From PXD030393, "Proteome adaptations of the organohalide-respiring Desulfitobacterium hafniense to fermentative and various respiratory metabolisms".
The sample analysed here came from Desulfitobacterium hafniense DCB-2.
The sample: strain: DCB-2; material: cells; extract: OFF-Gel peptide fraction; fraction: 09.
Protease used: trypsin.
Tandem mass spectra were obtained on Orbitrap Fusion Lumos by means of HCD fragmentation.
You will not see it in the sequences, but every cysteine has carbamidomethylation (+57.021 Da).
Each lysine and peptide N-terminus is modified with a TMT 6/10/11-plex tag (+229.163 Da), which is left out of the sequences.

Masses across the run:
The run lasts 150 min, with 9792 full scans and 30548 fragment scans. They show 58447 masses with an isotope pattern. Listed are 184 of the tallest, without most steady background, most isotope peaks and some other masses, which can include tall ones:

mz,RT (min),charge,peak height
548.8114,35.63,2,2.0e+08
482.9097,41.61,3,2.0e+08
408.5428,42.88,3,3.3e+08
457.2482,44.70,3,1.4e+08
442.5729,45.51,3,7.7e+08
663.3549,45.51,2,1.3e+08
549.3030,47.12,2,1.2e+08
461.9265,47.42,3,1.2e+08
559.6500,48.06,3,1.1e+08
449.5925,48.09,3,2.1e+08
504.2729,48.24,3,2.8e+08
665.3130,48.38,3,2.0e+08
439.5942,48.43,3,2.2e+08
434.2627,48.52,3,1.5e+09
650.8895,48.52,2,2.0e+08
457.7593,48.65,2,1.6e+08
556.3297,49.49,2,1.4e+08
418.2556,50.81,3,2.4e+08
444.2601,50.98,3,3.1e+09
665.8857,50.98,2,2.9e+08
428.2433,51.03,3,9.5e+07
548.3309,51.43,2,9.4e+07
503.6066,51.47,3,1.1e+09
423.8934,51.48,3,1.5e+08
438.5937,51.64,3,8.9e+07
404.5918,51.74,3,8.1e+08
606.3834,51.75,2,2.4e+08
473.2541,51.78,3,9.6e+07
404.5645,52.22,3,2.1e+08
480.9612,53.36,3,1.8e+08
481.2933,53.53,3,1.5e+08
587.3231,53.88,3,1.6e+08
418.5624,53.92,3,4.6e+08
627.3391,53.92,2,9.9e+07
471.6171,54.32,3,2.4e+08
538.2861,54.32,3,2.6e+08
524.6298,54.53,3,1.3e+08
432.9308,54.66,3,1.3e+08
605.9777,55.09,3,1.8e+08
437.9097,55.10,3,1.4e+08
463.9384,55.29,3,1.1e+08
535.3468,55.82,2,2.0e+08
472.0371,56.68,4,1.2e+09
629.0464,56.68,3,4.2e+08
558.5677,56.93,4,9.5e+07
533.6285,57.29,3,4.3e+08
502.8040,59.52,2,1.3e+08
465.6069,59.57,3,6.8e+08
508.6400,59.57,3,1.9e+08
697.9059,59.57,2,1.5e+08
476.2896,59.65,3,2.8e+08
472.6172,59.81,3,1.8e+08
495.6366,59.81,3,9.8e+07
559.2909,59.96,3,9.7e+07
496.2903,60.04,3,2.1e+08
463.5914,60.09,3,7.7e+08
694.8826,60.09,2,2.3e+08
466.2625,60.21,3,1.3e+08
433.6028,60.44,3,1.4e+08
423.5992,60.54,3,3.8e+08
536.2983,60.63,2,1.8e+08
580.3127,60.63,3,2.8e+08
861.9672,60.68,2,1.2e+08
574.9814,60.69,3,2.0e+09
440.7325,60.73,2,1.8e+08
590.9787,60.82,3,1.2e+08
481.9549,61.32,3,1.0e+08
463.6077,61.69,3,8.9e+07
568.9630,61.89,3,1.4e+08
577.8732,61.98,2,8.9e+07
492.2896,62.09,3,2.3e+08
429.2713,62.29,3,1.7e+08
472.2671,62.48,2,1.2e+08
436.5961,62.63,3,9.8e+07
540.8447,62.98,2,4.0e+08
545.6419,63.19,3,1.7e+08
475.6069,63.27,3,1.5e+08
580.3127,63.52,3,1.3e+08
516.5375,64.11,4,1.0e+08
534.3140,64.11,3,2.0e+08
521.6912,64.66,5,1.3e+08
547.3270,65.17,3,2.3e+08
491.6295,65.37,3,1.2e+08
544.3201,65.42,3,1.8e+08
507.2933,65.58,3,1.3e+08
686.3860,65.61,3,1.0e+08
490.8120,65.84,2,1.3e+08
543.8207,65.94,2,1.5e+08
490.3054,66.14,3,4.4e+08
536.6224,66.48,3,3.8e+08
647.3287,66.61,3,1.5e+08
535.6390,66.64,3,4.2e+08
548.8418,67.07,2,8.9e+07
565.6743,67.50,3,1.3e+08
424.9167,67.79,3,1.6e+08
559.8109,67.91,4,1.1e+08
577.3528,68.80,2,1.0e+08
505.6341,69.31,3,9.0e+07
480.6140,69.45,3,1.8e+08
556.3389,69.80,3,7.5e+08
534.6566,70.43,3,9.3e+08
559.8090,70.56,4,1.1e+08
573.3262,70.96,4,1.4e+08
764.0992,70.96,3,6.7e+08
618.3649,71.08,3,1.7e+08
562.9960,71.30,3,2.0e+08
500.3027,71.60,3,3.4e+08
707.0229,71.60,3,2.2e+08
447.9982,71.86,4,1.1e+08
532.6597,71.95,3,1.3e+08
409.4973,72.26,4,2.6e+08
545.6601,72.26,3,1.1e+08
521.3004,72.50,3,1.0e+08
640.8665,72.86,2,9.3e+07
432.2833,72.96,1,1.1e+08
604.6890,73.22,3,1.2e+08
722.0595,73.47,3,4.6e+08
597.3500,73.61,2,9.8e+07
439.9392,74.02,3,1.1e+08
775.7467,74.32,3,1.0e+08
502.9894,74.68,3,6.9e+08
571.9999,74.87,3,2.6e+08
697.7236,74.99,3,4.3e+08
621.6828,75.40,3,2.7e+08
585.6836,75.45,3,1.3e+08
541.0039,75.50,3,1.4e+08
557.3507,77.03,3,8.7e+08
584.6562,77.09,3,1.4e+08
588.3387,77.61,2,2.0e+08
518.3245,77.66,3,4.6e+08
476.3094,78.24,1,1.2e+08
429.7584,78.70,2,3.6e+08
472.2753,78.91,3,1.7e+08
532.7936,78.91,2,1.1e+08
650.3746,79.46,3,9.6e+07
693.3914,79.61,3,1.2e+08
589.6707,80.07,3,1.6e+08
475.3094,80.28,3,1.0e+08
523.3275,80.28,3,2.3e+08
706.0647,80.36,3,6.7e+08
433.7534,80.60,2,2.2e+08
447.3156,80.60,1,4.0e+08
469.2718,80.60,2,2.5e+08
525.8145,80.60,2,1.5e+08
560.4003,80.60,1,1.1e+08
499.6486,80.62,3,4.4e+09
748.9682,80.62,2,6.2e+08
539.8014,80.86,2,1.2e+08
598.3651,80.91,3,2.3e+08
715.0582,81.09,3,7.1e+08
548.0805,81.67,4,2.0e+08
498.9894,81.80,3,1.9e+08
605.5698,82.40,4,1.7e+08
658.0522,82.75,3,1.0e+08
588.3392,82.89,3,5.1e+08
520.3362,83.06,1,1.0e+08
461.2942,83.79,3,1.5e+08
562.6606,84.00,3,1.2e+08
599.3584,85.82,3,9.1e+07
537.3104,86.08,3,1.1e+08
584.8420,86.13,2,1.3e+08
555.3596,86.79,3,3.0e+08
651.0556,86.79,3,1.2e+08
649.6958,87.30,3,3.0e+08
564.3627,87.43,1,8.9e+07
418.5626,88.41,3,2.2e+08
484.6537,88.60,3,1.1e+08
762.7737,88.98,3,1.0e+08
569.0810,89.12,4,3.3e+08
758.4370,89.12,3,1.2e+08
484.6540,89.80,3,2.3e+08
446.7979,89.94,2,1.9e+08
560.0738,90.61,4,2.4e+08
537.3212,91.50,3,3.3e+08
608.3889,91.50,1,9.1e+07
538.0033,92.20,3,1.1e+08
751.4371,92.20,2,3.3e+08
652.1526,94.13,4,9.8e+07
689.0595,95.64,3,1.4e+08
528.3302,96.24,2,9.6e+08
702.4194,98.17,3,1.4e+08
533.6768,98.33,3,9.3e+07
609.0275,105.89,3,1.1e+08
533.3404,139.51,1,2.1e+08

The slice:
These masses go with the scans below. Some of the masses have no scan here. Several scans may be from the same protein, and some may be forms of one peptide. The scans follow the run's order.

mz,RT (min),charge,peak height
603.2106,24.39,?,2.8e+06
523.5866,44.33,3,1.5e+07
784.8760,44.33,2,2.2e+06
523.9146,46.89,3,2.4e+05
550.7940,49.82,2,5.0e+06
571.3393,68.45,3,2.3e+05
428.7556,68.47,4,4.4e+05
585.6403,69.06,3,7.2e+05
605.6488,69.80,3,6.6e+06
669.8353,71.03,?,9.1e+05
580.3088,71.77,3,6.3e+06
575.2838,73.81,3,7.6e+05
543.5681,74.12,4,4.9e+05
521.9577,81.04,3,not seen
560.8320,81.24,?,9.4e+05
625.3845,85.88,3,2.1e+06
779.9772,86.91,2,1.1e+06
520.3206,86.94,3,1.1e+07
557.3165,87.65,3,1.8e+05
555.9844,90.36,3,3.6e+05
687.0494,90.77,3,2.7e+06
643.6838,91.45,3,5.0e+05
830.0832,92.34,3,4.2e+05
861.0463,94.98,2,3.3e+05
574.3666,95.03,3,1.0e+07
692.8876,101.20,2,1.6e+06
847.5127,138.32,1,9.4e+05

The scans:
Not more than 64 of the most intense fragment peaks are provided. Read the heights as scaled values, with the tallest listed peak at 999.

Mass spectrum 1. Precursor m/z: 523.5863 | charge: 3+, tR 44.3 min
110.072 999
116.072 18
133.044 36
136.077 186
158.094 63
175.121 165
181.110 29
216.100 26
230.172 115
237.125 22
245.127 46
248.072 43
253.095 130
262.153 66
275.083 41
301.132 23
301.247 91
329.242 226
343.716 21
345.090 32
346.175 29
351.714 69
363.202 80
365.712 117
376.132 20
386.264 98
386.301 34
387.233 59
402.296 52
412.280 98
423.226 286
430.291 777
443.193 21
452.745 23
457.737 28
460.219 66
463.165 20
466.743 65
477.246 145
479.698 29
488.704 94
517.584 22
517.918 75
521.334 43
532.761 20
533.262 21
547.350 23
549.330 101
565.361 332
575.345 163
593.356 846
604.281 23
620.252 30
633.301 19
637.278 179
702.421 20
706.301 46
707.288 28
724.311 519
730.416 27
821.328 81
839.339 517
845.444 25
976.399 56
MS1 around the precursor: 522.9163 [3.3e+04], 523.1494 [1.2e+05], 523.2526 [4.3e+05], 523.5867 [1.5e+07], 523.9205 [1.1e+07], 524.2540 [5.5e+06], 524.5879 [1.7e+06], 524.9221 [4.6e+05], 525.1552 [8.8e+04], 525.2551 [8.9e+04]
Labelled peaks: 175.121: y1 +R, 262.153: y2 +S, 363.202: y3 +T, 477.246: y4 +N, 637.278: y5 +C, 724.311: y6 +S, 839.339: y7 +D, 976.399: y8 +H, 488.704: y8²⁺, 329.242: b1 +V, 430.291: b2 +T, 593.356: b3 +Y, 730.416: b4 +H, 365.712: b4²⁺, 845.444: b5 +D, 423.226: b5²⁺, 466.743: b6²⁺ +S, 158.094: y1-NH3, 245.127: y2-NH3, 346.175: y3-NH3, 460.219: y4-NH3, 620.252: y5-NH3, 706.301: y6-H2O, 707.288: y6-NH3, 821.328: y7-H2O, 479.698: y8-H2O²⁺, 412.280: b2-H2O, 575.345: b3-H2O, 457.737: b6-H2O²⁺, 301.247: a1, 402.296: a2, 565.361: a3, 702.421: a4, 517.584: precursor-H2O³⁺, 216.100: int NT, 248.072: int SC, 253.095: int HD, 275.083: int CN, 301.132: int YH, 376.132: int CNT, 463.165: int SCNT, 110.072: imm(H), 133.044: imm(C(cam)), 136.077: imm(Y), 230.172: whole tag
Ranking:
1) VTYHDSCNTSR, almost certain
Protein: 4Fe-4S ferredoxin, iron-sulfur binding (Dhaf_0257, B8G0Q6)

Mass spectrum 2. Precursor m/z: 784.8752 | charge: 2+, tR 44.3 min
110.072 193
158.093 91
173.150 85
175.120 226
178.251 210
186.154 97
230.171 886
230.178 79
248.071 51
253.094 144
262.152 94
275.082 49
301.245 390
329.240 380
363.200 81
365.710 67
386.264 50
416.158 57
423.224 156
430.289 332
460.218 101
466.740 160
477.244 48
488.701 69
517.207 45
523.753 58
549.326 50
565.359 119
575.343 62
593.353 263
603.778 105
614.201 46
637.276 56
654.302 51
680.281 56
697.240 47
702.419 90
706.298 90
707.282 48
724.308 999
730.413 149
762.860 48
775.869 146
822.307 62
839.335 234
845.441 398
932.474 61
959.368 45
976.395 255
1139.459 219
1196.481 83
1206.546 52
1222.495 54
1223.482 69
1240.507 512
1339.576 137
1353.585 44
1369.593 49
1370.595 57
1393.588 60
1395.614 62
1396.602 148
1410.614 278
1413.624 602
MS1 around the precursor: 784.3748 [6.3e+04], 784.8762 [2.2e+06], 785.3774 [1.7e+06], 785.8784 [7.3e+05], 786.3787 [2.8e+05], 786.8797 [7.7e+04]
The same neutral mass as scan 1, in a different charge state and at about the same time. The peaks in common include that scan's y2, y3, y4, y5, y6, y7, y8 and y8²⁺.
Labelled peaks: 175.120: y1 +R, 262.152: y2 +S, 363.200: y3 +T, 477.244: y4 +N, 637.276: y5 +C, 724.308: y6 +S, 839.335: y7 +D, 976.395: y8 +H, 488.701: y8²⁺, 1139.459: y9 +Y, 1240.507: y10 +T, 329.240: b1 +V, 430.289: b2 +T, 593.353: b3 +Y, 730.413: b4 +H, 845.441: b5 +D, 423.224: b5²⁺, 932.474: b6 +S, 466.740: b6²⁺, 1206.546: b8 +CN, 603.778: b8²⁺, 654.302: b9²⁺ +T, 158.093: y1-NH3, 460.218: y4-NH3, 706.298: y6-H2O, 707.282: y6-NH3, 822.307: y7-NH3, 959.368: y8-NH3, 1222.495: y10-H2O, 1223.482: y10-NH3, 575.343: b3-H2O, 301.245: a1, 565.359: a3, 702.419: a4, 775.869: precursor-H2O²⁺, 248.071: int SC, 253.094: int HD, 275.082: int CN, 416.158: int YHD, 517.207: int TYHD, 110.072: imm(H), 230.171: whole tag
Ranking:
1) VTYHDSCNTSR, almost certain
Protein: 4Fe-4S ferredoxin, iron-sulfur binding (Dhaf_0257, B8G0Q6)

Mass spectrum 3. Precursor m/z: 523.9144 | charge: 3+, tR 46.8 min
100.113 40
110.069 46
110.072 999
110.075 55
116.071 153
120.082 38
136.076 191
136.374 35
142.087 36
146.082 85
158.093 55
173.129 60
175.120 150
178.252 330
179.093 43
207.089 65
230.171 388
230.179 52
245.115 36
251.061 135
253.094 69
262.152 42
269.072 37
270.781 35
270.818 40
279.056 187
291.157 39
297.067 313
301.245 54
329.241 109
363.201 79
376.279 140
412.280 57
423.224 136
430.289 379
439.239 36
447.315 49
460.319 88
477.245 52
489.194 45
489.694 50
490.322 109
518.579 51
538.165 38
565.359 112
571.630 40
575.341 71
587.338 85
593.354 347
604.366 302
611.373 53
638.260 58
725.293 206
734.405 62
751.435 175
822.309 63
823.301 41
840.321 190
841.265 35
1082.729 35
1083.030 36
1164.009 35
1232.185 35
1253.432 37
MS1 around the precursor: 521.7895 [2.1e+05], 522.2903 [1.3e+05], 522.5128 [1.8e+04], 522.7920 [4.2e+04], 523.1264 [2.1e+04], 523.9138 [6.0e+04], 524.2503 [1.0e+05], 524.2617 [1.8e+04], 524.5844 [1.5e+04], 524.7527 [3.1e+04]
Relative to scan 1, this peptide measures about 0.98 Da heavier. Shared peaks include that scan's b1, b2, b3, b5²⁺, y1, y2 and y3. Moved by the same mass, divided by the ion's charge: scan 1's y5 to 638.260, y6 to 725.293, y7 to 840.321, y8²⁺ to 489.194.
Labelled peaks: 175.120: y1 +R, 262.152: y2 +S, 363.201: y3 +T, 638.260: y5 +CN[Deamidated], 725.293: y6 +S, 840.321: y7 +D, 489.194: y8²⁺ +H, 329.241: b1 +V, 430.289: b2 +T, 593.354: b3 +Y, 423.224: b5²⁺ +HD, 158.093: y1-NH3, 822.309: y7-H2O, 823.301: y7-NH3, 412.280: b2-H2O, 575.341: b3-H2O, 301.245: a1, 565.359: a3, 253.094: int HD, 110.072: imm(H), 136.076: imm(Y), 230.171: whole tag, 489.694: y8²⁺ M+1
Ranking:
1) VTYHDSCN[Deamidated]TSR, almost certain
Protein: 4Fe-4S ferredoxin, iron-sulfur binding (Dhaf_0257, B8G0Q6)

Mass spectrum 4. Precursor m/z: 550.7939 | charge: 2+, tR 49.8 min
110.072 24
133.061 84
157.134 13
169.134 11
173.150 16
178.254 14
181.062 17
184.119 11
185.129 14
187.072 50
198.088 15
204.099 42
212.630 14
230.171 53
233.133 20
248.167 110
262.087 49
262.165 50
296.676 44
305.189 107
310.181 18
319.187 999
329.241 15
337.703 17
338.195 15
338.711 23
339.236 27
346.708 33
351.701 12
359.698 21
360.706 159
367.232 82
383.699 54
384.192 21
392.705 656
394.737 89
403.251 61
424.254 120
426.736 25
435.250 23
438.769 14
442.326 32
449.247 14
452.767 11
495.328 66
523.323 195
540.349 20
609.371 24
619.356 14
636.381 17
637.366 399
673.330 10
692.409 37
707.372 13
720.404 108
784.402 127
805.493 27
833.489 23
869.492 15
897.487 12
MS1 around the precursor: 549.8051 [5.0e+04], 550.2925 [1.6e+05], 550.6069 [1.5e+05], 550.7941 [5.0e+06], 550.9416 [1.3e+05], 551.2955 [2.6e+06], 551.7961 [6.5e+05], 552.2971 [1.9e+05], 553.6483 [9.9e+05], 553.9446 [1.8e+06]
Labelled peaks: 133.061: y1 +N, 204.099: y2 +A, 367.232: b1 +H, 424.254: b2 +G, 523.323: b3 +V, 637.366: b4 +N, 319.187: b4²⁺, 784.402: b5 +M[Oxidation], 392.705: b5²⁺, 897.487: b6 +L, 449.247: b6²⁺, 187.072: y2-NH3, 619.356: b4-H2O, 310.181: b4-H2O²⁺, 720.404: b5-CH4SO, 383.699: b5-H2O²⁺, 384.192: b5-NH3²⁺, 833.489: b6-CH4SO, 339.236: a1, 495.328: a3, 609.371: a4, 869.492: a6, 157.134: int LA-CO, 185.129: int LA, 262.087: int NM[Oxidation], 110.072: imm(H), 230.171: whole tag
Ranking:
1) HGVNM[Oxidation]LAN, almost certain
Protein: 4Fe-4S ferredoxin, iron-sulfur binding (Dhaf_0257, B8G0Q6)

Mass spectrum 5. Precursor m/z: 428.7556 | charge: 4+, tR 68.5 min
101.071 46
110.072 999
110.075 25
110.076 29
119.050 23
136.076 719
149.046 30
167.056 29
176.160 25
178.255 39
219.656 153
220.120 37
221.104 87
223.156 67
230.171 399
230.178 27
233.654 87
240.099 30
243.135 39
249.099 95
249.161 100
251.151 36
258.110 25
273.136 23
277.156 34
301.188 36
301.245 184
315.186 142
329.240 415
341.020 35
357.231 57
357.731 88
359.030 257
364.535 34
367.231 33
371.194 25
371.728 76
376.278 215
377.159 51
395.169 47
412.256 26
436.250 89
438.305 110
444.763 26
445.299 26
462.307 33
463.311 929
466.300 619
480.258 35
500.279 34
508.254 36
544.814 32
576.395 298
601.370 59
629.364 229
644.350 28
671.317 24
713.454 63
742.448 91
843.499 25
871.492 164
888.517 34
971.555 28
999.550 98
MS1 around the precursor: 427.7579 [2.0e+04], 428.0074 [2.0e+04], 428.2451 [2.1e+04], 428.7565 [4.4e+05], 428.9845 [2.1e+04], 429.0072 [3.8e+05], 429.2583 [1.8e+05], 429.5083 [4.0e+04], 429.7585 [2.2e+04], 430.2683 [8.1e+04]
Labelled peaks: 376.278: y1 +K, 463.311: y2 +S, 576.395: y3 +I, 713.454: y4 +H, 357.231: y4²⁺, 329.240: b1 +V, 466.300: b2 +H, 233.654: b2²⁺, 629.364: b3 +Y, 315.186: b3²⁺, 742.448: b4 +L, 371.728: b4²⁺, 871.492: b5 +E, 436.250: b5²⁺, 999.550: b6 +Q, 500.279: b6²⁺, 445.299: y2-H2O, 223.156: y2-H2O²⁺, 412.256: y5-H2O²⁺, 301.245: a1, 438.305: a2, 601.370: a3, 843.499: a5, 971.555: a6, 240.099: int EQ-H2O, 243.135: int LE, 249.161: int YL-CO, 251.151: int HI, 258.110: int EQ, 277.156: int YL, 371.194: int LEQ, 377.159: int EQH-H2O, 395.169: int EQH, 508.254: int LEQH, 101.071: imm(Q), 110.072: imm(H), 136.076: imm(Y), 230.171: whole tag
Ranking:
1) VHYLEQHISK, almost certain
Protein: Restriction modification system DNA specificity domain protein (Dhaf_3953, B8FSH8)

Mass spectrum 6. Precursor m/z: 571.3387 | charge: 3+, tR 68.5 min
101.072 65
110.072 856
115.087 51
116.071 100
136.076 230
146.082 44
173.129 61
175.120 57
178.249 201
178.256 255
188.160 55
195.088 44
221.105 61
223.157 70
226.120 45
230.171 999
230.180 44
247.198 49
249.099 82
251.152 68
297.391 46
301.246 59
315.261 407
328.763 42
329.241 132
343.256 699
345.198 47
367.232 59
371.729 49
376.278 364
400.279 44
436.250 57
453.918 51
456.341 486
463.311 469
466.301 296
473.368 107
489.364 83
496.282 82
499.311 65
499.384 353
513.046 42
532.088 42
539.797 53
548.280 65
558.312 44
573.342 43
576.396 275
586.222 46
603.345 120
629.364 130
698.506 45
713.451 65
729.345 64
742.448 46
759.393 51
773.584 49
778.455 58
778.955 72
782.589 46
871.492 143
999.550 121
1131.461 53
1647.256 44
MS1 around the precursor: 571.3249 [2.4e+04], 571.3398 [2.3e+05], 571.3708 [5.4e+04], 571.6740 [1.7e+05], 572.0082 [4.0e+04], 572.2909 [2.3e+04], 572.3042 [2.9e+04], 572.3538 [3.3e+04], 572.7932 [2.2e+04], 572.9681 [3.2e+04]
The same neutral mass as scan 5, in a different charge state and at about the same time. Recurring here: that scan's b4²⁺, b5, b5²⁺, b6, y1, y2, y3 and y4.
Labelled peaks: 376.278: y1 +K, 463.311: y2 +S, 576.396: y3 +I, 713.451: y4 +H, 329.241: b1 +V, 466.301: b2 +H, 629.364: b3 +Y, 742.448: b4 +L, 371.729: b4²⁺, 871.492: b5 +E, 436.250: b5²⁺, 999.550: b6 +Q, 223.157: y2-H2O²⁺, 301.246: a1, 101.072: imm(Q), 110.072: imm(H), 136.076: imm(Y), 230.171: whole tag
Ranking:
1) VHYLEQHISK, almost certain
Protein: Restriction modification system DNA specificity domain protein (Dhaf_3953, B8FSH8)

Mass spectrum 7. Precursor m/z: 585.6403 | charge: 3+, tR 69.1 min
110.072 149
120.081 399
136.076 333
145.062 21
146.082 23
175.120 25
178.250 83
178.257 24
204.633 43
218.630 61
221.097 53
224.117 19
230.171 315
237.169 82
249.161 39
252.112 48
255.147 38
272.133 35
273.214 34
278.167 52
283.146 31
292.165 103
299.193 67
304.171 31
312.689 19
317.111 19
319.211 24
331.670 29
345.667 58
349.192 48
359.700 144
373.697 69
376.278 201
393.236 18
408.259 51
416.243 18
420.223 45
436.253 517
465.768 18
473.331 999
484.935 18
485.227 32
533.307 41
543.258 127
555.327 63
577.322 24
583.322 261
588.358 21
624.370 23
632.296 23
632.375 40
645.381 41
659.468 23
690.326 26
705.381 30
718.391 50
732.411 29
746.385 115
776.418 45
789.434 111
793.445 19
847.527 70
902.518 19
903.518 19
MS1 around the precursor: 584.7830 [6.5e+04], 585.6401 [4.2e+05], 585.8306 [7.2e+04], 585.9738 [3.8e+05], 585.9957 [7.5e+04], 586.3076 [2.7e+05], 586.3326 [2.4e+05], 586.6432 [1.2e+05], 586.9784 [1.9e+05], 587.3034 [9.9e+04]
Labelled peaks: 376.278: y1 +K, 473.331: y2 +P, 237.169: y2²⁺, 588.358: y3 +D, 645.381: y4 +G, 732.411: y5 +S, 789.434: y6 +G, 902.518: y7 +I, 543.258: b2 +CH[Oxidation], 272.133: b2²⁺, 690.326: b3 +F, 345.667: b3²⁺, 145.062: int GS, 317.111: int GSGD, 110.072: imm(H), 120.081: imm(F), 136.076: imm(Y), 230.171: whole tag, 903.518: y7 M+1
Ranking:
1) CH[Oxidation]FYIGSGDPK, highly likely
Protein: 4Fe-4S ferredoxin, iron-sulfur binding (Dhaf_0257, B8G0Q6)

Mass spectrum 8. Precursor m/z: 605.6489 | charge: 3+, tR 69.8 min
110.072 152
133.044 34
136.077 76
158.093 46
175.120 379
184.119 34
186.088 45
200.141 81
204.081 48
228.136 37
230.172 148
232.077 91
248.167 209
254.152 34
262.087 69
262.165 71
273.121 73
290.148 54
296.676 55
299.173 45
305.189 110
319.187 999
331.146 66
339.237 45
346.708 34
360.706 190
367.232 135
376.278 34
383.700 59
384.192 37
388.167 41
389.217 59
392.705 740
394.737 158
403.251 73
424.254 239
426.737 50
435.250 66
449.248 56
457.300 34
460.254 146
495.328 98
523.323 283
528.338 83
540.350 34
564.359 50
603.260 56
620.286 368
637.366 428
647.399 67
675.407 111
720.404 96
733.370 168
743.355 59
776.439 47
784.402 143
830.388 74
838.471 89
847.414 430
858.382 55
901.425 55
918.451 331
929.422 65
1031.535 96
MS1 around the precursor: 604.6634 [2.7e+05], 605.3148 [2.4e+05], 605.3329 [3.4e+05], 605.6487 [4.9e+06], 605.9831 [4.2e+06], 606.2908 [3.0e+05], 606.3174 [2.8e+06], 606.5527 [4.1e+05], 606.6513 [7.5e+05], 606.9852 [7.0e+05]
Relative to scan 4, this peptide measures about 714.35 Da heavier. Shared peaks include that scan's b1, b2, b3, b4, b4²⁺, b5, b5²⁺ and b6²⁺. Moved by the same mass: scan 4's y1 to 847.414 (y7 here), y2 to 918.451 (y8 here).
Labelled peaks: 175.120: y1 +R, 290.148: y2 +D, 389.217: y3 +V, 460.254: y4 +A, 620.286: y5 +C, 733.370: y6 +I, 847.414: y7 +N, 918.451: y8 +A, 1031.535: y9 +L, 367.232: b1 +H, 184.119: b1²⁺, 424.254: b2 +G, 523.323: b3 +V, 262.165: b3²⁺, 637.366: b4 +N, 319.187: b4²⁺, 784.402: b5 +M[Oxidation], 392.705: b5²⁺, 449.248: b6²⁺ +L, 158.093: y1-NH3, 273.121: y2-NH3, 603.260: y5-NH3, 830.388: y7-NH3, 901.425: y8-NH3, 720.404: b5-CH4SO, 383.700: b5-H2O²⁺, 384.192: b5-NH3²⁺, 339.237: a1, 495.328: a3, 186.088: int AN, 200.141: int NI-CO, 204.081: int CA-CO, 228.136: int NI, 232.077: int CA, 262.087: int NM[Oxidation], 299.173: int LAN, 331.146: int CAV, 388.167: int NIC, 110.072: imm(H), 133.044: imm(C(cam)), 230.172: whole tag
Ranking:
1) HGVNM[Oxidation]LANICAVDR, almost certain
Protein: 4Fe-4S ferredoxin, iron-sulfur binding (Dhaf_0257, B8G0Q6)

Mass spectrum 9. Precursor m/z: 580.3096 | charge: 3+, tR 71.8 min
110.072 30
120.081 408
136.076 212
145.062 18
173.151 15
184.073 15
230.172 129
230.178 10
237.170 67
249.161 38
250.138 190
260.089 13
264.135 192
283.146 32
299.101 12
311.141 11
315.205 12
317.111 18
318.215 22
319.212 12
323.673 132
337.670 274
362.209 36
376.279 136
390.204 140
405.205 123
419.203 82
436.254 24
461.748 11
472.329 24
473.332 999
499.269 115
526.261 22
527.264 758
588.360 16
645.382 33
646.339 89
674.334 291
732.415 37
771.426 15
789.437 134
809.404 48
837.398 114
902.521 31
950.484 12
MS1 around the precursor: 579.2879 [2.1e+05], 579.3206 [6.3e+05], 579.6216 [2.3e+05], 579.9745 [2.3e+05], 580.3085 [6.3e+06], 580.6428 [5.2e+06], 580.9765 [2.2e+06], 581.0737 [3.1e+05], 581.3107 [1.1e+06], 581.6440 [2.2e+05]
Against scan 7, the neutral mass is about 15.99 Da lighter. The peaks in common include scan 7's y1, y2, y2²⁺, y3, y4, y5, y6 and y7. Shifted by that mass, divided by the ion's charge: that scan's b2 to 527.264, b2²⁺ to 264.135, b3 to 674.334, b3²⁺ to 337.670.
Labelled peaks: 376.279: y1 +K, 473.332: y2 +P, 237.170: y2²⁺, 588.360: y3 +D, 645.382: y4 +G, 732.415: y5 +S, 789.437: y6 +G, 902.521: y7 +I, 390.204: b1 +C, 527.264: b2 +H, 264.135: b2²⁺, 674.334: b3 +F, 337.670: b3²⁺, 837.398: b4 +Y, 419.203: b4²⁺, 950.484: b5 +I, 771.426: y6-H2O, 362.209: a1, 499.269: a2, 646.339: a3, 809.404: a4, 145.062: int GS, 260.089: int SGD, 283.146: int FY-CO, 311.141: int FY, 317.111: int GSGD, 110.072: imm(H), 120.081: imm(F), 136.076: imm(Y), 230.172: whole tag
Ranking:
1) CHFYIGSGDPK, almost certain
Protein: 4Fe-4S ferredoxin, iron-sulfur binding (Dhaf_0257, B8G0Q6)

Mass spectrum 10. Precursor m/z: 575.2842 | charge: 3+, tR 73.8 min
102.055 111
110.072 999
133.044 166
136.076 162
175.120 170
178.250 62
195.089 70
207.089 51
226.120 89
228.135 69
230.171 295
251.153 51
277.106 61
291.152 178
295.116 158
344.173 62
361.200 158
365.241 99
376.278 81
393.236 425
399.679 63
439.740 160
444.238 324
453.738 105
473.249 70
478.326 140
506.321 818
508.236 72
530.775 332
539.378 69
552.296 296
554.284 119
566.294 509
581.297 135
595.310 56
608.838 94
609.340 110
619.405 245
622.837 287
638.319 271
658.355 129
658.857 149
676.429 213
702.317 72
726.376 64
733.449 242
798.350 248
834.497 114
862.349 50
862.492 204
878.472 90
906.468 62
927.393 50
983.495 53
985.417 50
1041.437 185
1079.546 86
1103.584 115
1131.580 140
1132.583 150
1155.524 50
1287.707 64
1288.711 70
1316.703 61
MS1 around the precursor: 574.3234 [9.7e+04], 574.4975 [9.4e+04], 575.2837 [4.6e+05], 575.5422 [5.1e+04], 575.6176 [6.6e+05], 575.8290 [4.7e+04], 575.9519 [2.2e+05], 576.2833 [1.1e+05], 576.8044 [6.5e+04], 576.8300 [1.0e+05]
Labelled peaks: 175.120: y1 +R, 361.200: y2 +W, 508.236: y3 +M[Oxidation], 702.317: y5 +GH, 862.349: y6 +C, 393.236: b1 +Y, 506.321: b2 +I, 619.405: b3 +I, 676.429: b4 +G, 733.449: b5 +G, 862.492: b6 +E, 1079.546: b8 +CG, 344.173: y2-NH3, 444.238: y3-CH4SO, 581.297: y4-CH4SO, 638.319: y5-CH4SO, 798.350: y6-CH4SO, 927.393: y7-CH4SO, 1041.437: y9-CH4SO, 365.241: a1, 478.326: a2, 834.497: a6, 195.089: int GH, 228.135: int IGG, 102.055: imm(E), 110.072: imm(H), 133.044: imm(C(cam)), 136.076: imm(Y), 230.171: whole tag
Ranking:
1) YIIGGECGHM[Oxidation]WR, almost certain
Protein: 4Fe-4S ferredoxin, iron-sulfur binding (Dhaf_0257, B8G0Q6)

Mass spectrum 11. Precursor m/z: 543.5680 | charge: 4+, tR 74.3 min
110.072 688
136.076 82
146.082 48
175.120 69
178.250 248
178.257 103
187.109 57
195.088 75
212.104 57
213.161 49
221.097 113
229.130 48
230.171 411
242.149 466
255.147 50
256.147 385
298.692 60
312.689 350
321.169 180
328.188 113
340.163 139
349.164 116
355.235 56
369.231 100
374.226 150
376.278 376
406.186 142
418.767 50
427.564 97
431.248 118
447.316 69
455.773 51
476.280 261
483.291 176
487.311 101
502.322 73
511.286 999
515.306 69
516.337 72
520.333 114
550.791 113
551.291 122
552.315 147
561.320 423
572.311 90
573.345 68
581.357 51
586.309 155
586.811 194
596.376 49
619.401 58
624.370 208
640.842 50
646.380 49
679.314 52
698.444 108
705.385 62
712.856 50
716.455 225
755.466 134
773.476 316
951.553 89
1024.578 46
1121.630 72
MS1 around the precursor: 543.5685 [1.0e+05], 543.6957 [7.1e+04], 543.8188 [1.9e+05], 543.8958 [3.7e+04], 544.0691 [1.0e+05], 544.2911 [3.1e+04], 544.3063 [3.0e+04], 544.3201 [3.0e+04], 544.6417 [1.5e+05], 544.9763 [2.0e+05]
Labelled peaks: none
Ranking: no confident match

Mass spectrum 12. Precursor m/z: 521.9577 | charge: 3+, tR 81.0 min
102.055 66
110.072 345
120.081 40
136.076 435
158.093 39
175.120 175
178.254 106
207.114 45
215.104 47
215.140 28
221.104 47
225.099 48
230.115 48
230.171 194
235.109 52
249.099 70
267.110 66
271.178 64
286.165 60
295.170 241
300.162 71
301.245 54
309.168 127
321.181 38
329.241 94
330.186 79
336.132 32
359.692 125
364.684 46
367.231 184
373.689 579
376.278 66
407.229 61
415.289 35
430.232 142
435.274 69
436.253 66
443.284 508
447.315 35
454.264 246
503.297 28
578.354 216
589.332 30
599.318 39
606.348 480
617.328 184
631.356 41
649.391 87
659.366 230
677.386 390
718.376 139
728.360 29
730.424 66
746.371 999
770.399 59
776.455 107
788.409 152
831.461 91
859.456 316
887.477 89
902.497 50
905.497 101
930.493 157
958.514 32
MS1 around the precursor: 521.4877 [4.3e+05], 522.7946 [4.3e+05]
Labelled peaks: 175.120: y1 +R, 435.274: y3 +FL, 659.366: y5 +HS, 330.186: y5²⁺, 788.409: y6 +E, 887.477: y7 +V, 958.514: y8 +A, 329.241: b1 +V, 443.284: b2 +N, 606.348: b3 +Y, 677.386: b4 +A, 776.455: b5 +V, 905.497: b6 +E, 158.093: y1-NH3, 271.178: y2-NH3, 321.181: y5-H2O²⁺, 770.399: y6-H2O, 301.245: a1, 415.289: a2, 578.354: a3, 649.391: a4, 207.114: int YA-CO, 225.099: int HS, 235.109: int YA, 249.099: int EH-H2O, 267.110: int EH, 102.055: imm(E), 110.072: imm(H), 120.081: imm(F), 136.076: imm(Y), 230.171: whole tag
Ranking:
1) VNYAVEHSFLR, almost certain
Protein: Metal dependent phosphohydrolase (Dhaf_3619, B8FQU9)

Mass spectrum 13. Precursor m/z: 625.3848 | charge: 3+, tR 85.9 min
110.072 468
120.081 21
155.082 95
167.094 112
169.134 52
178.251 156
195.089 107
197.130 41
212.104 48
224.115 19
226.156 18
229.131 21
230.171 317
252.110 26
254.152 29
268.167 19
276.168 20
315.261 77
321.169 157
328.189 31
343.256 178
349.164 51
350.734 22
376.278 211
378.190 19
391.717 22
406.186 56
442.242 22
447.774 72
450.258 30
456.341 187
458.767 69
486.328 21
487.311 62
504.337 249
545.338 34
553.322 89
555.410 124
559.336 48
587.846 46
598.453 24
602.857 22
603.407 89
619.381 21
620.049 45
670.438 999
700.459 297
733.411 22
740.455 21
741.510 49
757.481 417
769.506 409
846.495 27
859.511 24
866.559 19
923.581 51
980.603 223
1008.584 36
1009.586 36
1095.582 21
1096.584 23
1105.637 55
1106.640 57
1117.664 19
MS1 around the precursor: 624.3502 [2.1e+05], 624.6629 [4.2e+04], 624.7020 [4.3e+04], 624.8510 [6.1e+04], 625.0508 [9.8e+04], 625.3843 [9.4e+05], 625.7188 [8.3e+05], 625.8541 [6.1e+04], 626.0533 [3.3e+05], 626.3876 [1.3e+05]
Labelled peaks: 376.278: y1 +K, 504.337: y2 +Q, 603.407: y3 +V, 700.459: y4 +P, 350.734: y4²⁺, 757.481: y5 +G, 447.774: y6²⁺ +H, 1008.584: y8 +GG, 1105.637: y9 +P, 553.322: y9²⁺, 602.857: y10²⁺ +V, 343.256: b1 +L, 456.341: b2 +L, 555.410: b3 +V, 670.438: b4 +D, 769.506: b5 +V, 866.559: b6 +P, 923.581: b7 +G, 980.603: b8 +G, 1117.664: b9 +H, 559.336: b9²⁺, 587.846: b10²⁺ +G, 486.328: y2-H2O, 487.311: y2-NH3, 740.455: y5-NH3, 315.261: a1, 741.510: a5, 619.381: precursor-H2O³⁺, 155.082: int PG, 167.094: int GH-CO, 169.134: int VP-CO, 195.089: int GH, 197.130: int VP, 212.104: int PGG, 252.110: int GGH, 254.152: int VPG, 328.189: int LVD, 349.164: int PGGH, 406.186: int PGGHG, 110.072: imm(H), 230.171: whole tag, 1009.586: y8 M+1, 1106.640: y9 M+1
Ranking:
1) LLVDVPGGHGPVQK, almost certain
Protein: Molybdopterin molybdenumtransferase (Dhaf_4098, B8FTL5)

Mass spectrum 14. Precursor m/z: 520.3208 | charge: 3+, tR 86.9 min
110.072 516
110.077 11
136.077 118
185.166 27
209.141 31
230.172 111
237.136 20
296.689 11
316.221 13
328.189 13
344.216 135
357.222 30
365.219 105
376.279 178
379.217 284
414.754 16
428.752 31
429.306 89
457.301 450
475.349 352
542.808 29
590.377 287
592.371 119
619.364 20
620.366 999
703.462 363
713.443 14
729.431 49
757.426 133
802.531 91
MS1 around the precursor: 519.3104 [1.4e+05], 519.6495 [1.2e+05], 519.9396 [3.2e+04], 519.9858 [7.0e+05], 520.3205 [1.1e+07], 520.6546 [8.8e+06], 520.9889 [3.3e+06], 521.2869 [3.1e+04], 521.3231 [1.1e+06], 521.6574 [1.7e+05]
Labelled peaks: 376.279: y1 +K, 475.349: y2 +V, 590.377: y3 +D, 703.462: y4 +L, 802.531: y5 +V, 344.216: b1 +N, 457.301: b2 +L, 620.366: b3 +Y, 757.426: b4 +H, 379.217: b4²⁺, 428.752: b5²⁺ +V, 542.808: b7²⁺ +LD, 316.221: a1, 429.306: a2, 592.371: a3, 729.431: a4, 209.141: int HV-CO, 237.136: int HV, 328.189: int VLD, 110.072: imm(H), 136.077: imm(Y), 230.172: whole tag
Ranking:
1) NLYHVLDVK, almost certain
Protein: NADPH-dependent FMN reductase (Dhaf_2817, B8FXC2)

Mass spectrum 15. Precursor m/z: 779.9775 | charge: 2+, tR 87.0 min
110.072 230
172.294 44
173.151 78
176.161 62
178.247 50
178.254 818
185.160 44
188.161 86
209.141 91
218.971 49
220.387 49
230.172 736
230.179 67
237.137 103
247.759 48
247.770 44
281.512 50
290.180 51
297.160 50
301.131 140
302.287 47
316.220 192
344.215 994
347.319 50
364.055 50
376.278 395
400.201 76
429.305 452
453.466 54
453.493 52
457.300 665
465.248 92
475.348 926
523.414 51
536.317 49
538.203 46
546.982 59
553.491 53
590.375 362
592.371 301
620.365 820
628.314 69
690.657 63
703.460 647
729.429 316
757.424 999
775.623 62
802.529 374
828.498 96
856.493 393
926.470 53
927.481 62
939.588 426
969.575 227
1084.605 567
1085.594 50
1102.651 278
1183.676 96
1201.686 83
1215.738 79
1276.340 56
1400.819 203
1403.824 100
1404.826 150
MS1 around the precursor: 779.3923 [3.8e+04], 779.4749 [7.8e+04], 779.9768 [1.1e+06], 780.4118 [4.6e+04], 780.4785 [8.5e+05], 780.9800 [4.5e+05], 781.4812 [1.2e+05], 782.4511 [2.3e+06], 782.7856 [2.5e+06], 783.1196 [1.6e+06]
Same neutral mass as scan 14, in a different charge state and at about the same time. Shared peaks include that scan's b2, b3, b4, y1, y2, y3, y4 and y5.
Labelled peaks: 376.278: y1 +K, 475.348: y2 +V, 590.375: y3 +D, 703.460: y4 +L, 802.529: y5 +V, 939.588: y6 +H, 1102.651: y7 +Y, 1215.738: y8 +L, 344.215: b1 +N, 457.300: b2 +L, 620.365: b3 +Y, 757.424: b4 +H, 856.493: b5 +V, 969.575: b6 +L, 1084.605: b7 +D, 1183.676: b8 +V, 316.220: a1, 429.305: a2, 592.371: a3, 729.429: a4, 828.498: a5, 209.141: int HV-CO, 237.137: int HV, 301.131: int YH, 400.201: int YHV, 465.248: int HVLD, 110.072: imm(H), 230.172: whole tag
Ranking:
1) NLYHVLDVK, almost certain
Protein: NADPH-dependent FMN reductase (Dhaf_2817, B8FXC2)

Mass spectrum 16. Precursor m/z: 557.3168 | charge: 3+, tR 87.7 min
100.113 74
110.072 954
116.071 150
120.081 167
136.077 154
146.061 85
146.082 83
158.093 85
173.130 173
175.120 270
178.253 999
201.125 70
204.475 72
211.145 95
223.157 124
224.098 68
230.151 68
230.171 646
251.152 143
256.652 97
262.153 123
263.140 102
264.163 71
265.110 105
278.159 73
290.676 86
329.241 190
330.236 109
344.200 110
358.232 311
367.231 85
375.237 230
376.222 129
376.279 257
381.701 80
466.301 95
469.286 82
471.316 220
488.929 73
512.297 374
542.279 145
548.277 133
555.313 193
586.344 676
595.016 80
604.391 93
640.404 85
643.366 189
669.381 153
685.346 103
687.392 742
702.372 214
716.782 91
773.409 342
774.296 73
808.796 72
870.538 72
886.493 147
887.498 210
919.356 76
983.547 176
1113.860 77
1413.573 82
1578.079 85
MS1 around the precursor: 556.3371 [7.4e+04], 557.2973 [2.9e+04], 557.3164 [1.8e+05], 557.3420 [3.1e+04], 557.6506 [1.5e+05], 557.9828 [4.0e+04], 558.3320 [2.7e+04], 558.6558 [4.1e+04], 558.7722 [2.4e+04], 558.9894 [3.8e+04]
Labelled peaks: 175.120: y1 +R, 262.153: y2 +S, 375.237: y3 +L, 512.297: y4 +H, 256.652: y4²⁺, 702.372: y5 +W[Trp->Kynurenin], 773.409: y6 +A, 886.493: y7 +L, 983.547: y8 +P, 358.232: b1 +Q, 471.316: b2 +L, 586.344: b3 +D, 687.392: b4 +T, 158.093: y1-NH3, 685.346: y5-NH3, 669.381: b4-H2O, 330.236: a1, 173.130: int LS-CO, 201.125: int LS, 211.145: int PL, 223.157: int HL-CO, 251.152: int HL, 110.072: imm(H), 230.171: whole tag
Ranking:
1) QLDTPLAW[Trp->Kynurenin]HLSR, highly likely
Protein: Radical SAM domain protein (Dhaf_2681, B8FW95)

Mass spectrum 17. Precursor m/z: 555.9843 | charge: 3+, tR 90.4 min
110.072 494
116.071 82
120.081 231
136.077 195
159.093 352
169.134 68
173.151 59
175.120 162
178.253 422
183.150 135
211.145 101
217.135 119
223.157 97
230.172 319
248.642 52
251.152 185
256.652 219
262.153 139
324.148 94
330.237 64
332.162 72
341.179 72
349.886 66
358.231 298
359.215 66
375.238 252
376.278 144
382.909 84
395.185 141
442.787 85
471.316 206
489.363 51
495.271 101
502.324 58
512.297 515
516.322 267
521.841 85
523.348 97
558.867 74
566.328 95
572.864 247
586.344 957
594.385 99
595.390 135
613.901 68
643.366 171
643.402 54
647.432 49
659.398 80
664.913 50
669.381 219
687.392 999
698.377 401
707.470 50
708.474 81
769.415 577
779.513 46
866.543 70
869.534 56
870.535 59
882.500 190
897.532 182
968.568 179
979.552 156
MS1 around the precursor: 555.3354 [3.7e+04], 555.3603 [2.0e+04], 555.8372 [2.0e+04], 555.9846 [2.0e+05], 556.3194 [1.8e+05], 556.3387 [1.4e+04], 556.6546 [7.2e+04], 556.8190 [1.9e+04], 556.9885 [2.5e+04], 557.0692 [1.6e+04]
Relative to scan 16, the neutral mass is about 4.00 Da lighter. Recurring here: scan 16's b2, b3, b4, y1, y2, y3, y4 and y4²⁺. Shifted by that mass: scan 16's y5 to 698.377, y6 to 769.415, y7 to 882.500, y8 to 979.552.
Labelled peaks: 175.120: y1 +R, 262.153: y2 +S, 375.238: y3 +L, 512.297: y4 +H, 256.652: y4²⁺, 698.377: y5 +W, 769.415: y6 +A, 882.500: y7 +L, 979.552: y8 +P, 358.231: b1 +Q, 471.316: b2 +L, 586.344: b3 +D, 687.392: b4 +T, 897.532: b6 +PL, 968.568: b7 +A, 495.271: y4-NH3, 341.179: y5-NH3²⁺, 669.381: b4-H2O, 330.237: a1, 659.398: a4, 869.534: a6, 183.150: int PL-CO, 211.145: int PL, 223.157: int HL-CO, 251.152: int HL, 324.148: int WH, 395.185: int AWH, 110.072: imm(H), 159.093: imm(W), 230.172: whole tag, 870.535: a6 M+1
Ranking:
1) QLDTPLAWHLSR, almost certain
Protein: Radical SAM domain protein (Dhaf_2681, B8FW95)

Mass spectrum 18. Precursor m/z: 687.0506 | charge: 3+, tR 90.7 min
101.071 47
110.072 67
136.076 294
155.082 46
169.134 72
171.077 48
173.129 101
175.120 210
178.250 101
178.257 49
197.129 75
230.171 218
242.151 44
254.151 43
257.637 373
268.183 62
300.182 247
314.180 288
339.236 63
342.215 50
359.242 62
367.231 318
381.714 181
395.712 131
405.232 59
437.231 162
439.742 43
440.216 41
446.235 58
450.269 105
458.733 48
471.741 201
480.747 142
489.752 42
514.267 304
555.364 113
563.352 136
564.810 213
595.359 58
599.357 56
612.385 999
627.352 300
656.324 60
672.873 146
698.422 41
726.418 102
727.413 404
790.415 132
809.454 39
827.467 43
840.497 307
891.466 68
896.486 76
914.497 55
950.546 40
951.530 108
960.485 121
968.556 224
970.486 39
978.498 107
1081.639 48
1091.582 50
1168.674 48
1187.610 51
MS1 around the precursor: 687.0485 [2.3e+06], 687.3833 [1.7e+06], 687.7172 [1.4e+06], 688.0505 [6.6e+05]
Labelled peaks: 175.120: y1 +R, 359.242: y3 +AL, 555.364: y5 +PV, 612.385: y6 +G, 727.413: y7 +D, 840.497: y8 +L, 968.556: y9 +Q, 1081.639: y10 +L, 1168.674: y11 +S, 367.231: b1 +H, 514.267: b2 +M[Oxidation], 257.637: b2²⁺, 627.352: b3 +L, 314.180: b3²⁺, 790.415: b4 +Y, 395.712: b4²⁺, 891.466: b5 +T, 446.235: b5²⁺, 978.498: b6 +S, 489.752: b6²⁺, 1091.582: b7 +L, 342.215: y3-NH3, 595.359: y6-NH3, 950.546: y9-H2O, 951.530: y9-NH3, 450.269: b2-CH4SO, 563.352: b3-CH4SO, 726.418: b4-CH4SO, 827.467: b5-CH4SO, 437.231: b5-H2O²⁺, 914.497: b6-CH4SO, 960.485: b6-H2O, 480.747: b6-H2O²⁺, 339.236: a1, 599.357: a3, 155.082: int GP, 169.134: int PV-CO, 197.129: int PV, 242.151: int LQ, 254.151: int GPV, 101.071: imm(Q), 110.072: imm(H), 136.076: imm(Y), 230.171: whole tag
Ranking:
1) HM[Oxidation]LYTSLQLDGPVALR, almost certain
Protein: 1-deoxy-D-xylulose-5-phosphate synthase (dxs, B8FQ45)

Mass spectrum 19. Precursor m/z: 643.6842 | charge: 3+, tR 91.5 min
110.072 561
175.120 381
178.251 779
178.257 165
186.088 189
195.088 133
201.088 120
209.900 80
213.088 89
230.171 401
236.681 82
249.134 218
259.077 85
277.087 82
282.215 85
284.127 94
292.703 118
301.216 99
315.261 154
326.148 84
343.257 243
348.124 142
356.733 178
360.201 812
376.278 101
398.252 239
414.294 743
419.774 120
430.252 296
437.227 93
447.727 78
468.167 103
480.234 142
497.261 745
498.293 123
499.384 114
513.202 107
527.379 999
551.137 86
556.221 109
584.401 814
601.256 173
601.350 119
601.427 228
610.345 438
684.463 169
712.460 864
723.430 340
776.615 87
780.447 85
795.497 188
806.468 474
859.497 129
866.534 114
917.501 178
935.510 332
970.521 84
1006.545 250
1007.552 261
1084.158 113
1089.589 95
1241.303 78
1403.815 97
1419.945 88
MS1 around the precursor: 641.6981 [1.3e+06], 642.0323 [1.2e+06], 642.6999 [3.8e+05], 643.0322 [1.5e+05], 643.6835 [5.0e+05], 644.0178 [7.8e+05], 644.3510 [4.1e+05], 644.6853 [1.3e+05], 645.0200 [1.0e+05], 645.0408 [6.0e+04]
Labelled peaks: 175.120: y1 +R, 360.201: y3 +GQ, 497.261: y4 +H, 249.134: y4²⁺, 610.345: y5 +L, 723.430: y6 +L, 343.257: b1 +I, 414.294: b2 +A, 527.379: b3 +L, 584.401: b4 +G, 712.460: b5 +Q, 859.497: b6 +M[Oxidation], 480.234: y4-NH3, 806.468: y7-CH4SO, 935.510: y8-CH4SO, 1006.545: y9-CH4SO, 795.497: b6-CH4SO, 866.534: b7-CH4SO, 315.261: a1, 499.384: a3, 684.463: a5, 186.088: int GQ, 195.088: int HG, 201.088: int AE, 259.077: int EM[Oxidation]-H2O, 277.087: int EM[Oxidation], 348.124: int M[Oxidation]AE, 110.072: imm(H), 230.171: whole tag, 1007.552: y9-CH4SO M+1
Ranking:
1) IALGQM[Oxidation]AEM[Oxidation]LLHGQR, almost certain
Protein: TIGR01777 family protein (Dhaf_1261, B8G1A3)

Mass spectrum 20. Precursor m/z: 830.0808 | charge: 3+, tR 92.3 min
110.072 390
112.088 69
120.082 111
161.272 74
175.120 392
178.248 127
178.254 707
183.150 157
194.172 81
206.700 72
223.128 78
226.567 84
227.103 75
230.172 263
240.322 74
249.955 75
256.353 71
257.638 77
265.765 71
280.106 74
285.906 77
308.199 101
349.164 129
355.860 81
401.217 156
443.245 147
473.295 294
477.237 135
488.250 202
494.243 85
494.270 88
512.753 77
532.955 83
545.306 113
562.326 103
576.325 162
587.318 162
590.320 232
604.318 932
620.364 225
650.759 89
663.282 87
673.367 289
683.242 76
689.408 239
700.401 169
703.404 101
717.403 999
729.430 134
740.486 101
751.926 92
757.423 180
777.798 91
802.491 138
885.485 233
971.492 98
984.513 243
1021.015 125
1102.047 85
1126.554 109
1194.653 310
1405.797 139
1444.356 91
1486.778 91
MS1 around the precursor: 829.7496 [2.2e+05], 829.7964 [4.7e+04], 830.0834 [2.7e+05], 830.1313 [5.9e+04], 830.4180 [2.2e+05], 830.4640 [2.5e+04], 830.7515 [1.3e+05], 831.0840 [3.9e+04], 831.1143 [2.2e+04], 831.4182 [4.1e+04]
Labelled peaks: none
Ranking: unidentified

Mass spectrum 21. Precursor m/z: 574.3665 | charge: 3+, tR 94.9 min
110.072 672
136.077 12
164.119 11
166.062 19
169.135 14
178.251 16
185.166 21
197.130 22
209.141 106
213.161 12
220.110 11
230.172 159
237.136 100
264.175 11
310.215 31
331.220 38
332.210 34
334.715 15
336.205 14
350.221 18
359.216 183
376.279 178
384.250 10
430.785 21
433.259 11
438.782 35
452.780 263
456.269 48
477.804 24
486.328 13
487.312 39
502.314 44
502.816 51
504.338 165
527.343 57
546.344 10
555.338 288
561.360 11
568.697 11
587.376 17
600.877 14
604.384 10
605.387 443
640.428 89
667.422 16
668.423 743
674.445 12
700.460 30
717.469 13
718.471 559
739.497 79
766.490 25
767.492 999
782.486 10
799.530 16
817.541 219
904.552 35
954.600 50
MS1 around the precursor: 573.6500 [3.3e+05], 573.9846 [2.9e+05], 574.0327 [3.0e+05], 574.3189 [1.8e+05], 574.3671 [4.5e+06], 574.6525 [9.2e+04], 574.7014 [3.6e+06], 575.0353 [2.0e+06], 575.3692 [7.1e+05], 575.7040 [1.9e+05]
Labelled peaks: 376.279: y1 +K, 504.338: y2 +Q, 605.387: y3 +T, 718.471: y4 +L, 817.541: y5 +V, 954.600: y6 +H, 477.804: y6²⁺, 527.343: y7²⁺ +V, 359.216: b1 +E, 456.269: b2 +P, 555.338: b3 +V, 668.423: b4 +L, 767.492: b5 +V, 904.552: b6 +H, 452.780: b6²⁺, 502.314: b7²⁺ +V, 486.328: y2-H2O, 487.312: y2-NH3, 587.376: y3-H2O, 700.460: y4-H2O, 799.530: y5-H2O, 331.220: a1, 640.428: a4, 739.497: a5, 568.697: precursor-NH3³⁺, 169.135: int PV-CO, 185.166: int VL-CO, 197.130: int PV, 209.141: int VH-CO, 213.161: int VL, 237.136: int VH, 310.215: int PVL, 336.205: int VHV, 350.221: int LVH, 546.344: int PVLVH, 110.072: imm(H), 230.172: whole tag, 502.816: b7²⁺ M+1
Ranking:
1) EPVLVHVLTQK, almost certain
Protein: 1-deoxy-D-xylulose-5-phosphate synthase (dxs, B8FQ45)

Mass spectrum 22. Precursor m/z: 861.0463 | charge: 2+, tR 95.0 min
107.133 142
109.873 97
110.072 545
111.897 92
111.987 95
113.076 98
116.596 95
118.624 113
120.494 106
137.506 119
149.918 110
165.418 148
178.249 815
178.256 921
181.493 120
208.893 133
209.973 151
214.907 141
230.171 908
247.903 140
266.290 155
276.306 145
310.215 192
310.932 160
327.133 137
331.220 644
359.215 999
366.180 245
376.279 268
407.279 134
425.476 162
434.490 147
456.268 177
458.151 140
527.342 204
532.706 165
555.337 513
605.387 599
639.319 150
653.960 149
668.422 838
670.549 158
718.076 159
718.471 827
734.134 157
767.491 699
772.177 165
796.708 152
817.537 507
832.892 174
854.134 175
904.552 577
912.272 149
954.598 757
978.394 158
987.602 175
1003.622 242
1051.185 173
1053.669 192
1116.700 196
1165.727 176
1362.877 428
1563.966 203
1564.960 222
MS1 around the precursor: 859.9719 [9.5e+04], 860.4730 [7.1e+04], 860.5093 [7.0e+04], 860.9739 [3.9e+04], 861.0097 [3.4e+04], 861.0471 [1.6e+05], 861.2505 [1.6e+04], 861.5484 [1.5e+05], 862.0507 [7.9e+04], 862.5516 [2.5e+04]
The same neutral mass as scan 21, in a different charge state and at about the same time. Recurring here: scan 21's b5, b6, y1, y3, y4, y5, y6 and y7²⁺.
Labelled peaks: 376.279: y1 +K, 605.387: y3 +TQ, 718.471: y4 +L, 817.537: y5 +V, 954.598: y6 +H, 1053.669: y7 +V, 527.342: y7²⁺, 1362.877: y10 +PVL, 359.215: b1 +E, 456.268: b2 +P, 555.337: b3 +V, 668.422: b4 +L, 767.491: b5 +V, 904.552: b6 +H, 1003.622: b7 +V, 1116.700: b8 +L, 331.220: a1, 310.215: int PVL, 110.072: imm(H), 230.171: whole tag
Ranking:
1) EPVLVHVLTQK, almost certain
Protein: 1-deoxy-D-xylulose-5-phosphate synthase (dxs, B8FQ45)

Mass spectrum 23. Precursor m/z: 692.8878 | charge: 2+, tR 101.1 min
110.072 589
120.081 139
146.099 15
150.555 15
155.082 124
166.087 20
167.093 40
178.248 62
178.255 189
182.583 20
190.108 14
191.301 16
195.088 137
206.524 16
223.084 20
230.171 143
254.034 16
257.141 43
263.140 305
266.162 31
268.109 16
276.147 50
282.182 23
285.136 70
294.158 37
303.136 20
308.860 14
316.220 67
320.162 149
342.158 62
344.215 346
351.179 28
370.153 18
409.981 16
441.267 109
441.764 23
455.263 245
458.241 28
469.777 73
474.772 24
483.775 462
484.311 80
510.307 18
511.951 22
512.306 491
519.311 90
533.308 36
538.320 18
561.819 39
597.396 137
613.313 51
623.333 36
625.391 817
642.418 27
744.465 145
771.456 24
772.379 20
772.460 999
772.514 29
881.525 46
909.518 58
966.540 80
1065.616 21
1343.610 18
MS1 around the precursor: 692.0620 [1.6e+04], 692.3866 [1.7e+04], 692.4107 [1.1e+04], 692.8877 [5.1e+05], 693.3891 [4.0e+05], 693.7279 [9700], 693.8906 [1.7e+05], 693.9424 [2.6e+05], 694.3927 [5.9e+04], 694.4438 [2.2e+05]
Labelled peaks: 166.087: y1 +F, 263.140: y2 +P, 320.162: y3 +G, 613.313: y6 +HGV, 344.215: b1 +N, 441.267: b2 +P, 512.306: b3 +A, 625.391: b4 +L, 772.460: b5 +F, 909.518: b6 +H, 455.263: b6²⁺, 966.540: b7 +G, 483.775: b7²⁺, 1065.616: b8 +V, 533.308: b8²⁺, 561.819: b9²⁺ +G, 474.772: b7-H2O²⁺, 316.220: a1, 484.311: a3, 597.396: a4, 744.465: a5, 881.525: a6, 155.082: int GP, 167.093: int HG-CO, 195.088: int HG, 257.141: int FH-CO, 282.182: int PAL, 285.136: int FH, 294.158: int HGV, 342.158: int FHG, 351.179: int HGVG, 623.333: int PALFHG, 110.072: imm(H), 120.081: imm(F), 230.171: whole tag
Ranking:
1) NPALFHGVGPF, almost certain
Protein: 1-deoxy-D-xylulose-5-phosphate synthase (dxs, B8FQ45)

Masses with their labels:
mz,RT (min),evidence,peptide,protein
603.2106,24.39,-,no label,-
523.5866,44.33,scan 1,VTYHDSCNTSR,"4Fe-4S ferredoxin, iron-sulfur binding (B8G0Q6)"
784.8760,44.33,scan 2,VTYHDSCNTSR,"4Fe-4S ferredoxin, iron-sulfur binding (B8G0Q6)"
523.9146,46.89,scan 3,VTYHDSCN[Deamidated]TSR,"4Fe-4S ferredoxin, iron-sulfur binding (B8G0Q6)"
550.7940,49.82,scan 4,HGVNM[Oxidation]LAN,"4Fe-4S ferredoxin, iron-sulfur binding (B8G0Q6)"
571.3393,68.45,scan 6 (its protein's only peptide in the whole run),VHYLEQHISK,Restriction modification system DNA specificity domain protein (B8FSH8) (rests on one peptide)
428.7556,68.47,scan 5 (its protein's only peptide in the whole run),VHYLEQHISK,Restriction modification system DNA specificity domain protein (B8FSH8) (rests on one peptide)
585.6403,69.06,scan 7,CH[Oxidation]FYIGSGDPK,"4Fe-4S ferredoxin, iron-sulfur binding (B8G0Q6)"
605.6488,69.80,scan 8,HGVNM[Oxidation]LANICAVDR,"4Fe-4S ferredoxin, iron-sulfur binding (B8G0Q6)"
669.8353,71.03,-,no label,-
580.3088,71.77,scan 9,CHFYIGSGDPK,"4Fe-4S ferredoxin, iron-sulfur binding (B8G0Q6)"
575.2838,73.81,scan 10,YIIGGECGHM[Oxidation]WR,"4Fe-4S ferredoxin, iron-sulfur binding (B8G0Q6)"
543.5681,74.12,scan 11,no label,-
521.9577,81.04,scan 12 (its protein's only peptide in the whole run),VNYAVEHSFLR,Metal dependent phosphohydrolase (B8FQU9) (rests on one peptide)
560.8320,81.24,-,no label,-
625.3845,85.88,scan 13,LLVDVPGGHGPVQK,Molybdopterin molybdenumtransferase (B8FTL5)
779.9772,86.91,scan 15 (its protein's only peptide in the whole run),NLYHVLDVK,NADPH-dependent FMN reductase (B8FXC2) (rests on one peptide)
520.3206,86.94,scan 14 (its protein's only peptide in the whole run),NLYHVLDVK,NADPH-dependent FMN reductase (B8FXC2) (rests on one peptide)
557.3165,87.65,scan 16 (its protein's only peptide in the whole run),QLDTPLAW[Trp->Kynurenin]HLSR,Radical SAM domain protein (B8FW95) (rests on one peptide)
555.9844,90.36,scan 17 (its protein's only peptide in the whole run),QLDTPLAWHLSR,Radical SAM domain protein (B8FW95) (rests on one peptide)
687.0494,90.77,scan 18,HM[Oxidation]LYTSLQLDGPVALR,dxs
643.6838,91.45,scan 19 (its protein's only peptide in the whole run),IALGQM[Oxidation]AEM[Oxidation]LLHGQR,TIGR01777 family protein (B8G1A3) (rests on one peptide)
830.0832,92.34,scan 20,no label,-
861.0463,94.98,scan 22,EPVLVHVLTQK,dxs
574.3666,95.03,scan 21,EPVLVHVLTQK,dxs
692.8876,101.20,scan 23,NPALFHGVGPF,dxs
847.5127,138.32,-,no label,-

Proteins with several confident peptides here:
- Scans 1, 2, 3, 4, 7, 8, 9 and 10: 5 peptides of 4Fe-4S ferredoxin, iron-sulfur binding (Dhaf_0257, B8G0Q6). These scans cover residues 106-116, 324-335, 399-409 and 476-489 of its 542 residues.
- Scans 18, 21, 22 and 23: 3 peptides of 1-deoxy-D-xylulose-5-phosphate synthase (dxs, B8FQ45). These scans cover residues 271-281, 291-301 and 455-470 of its 631 residues.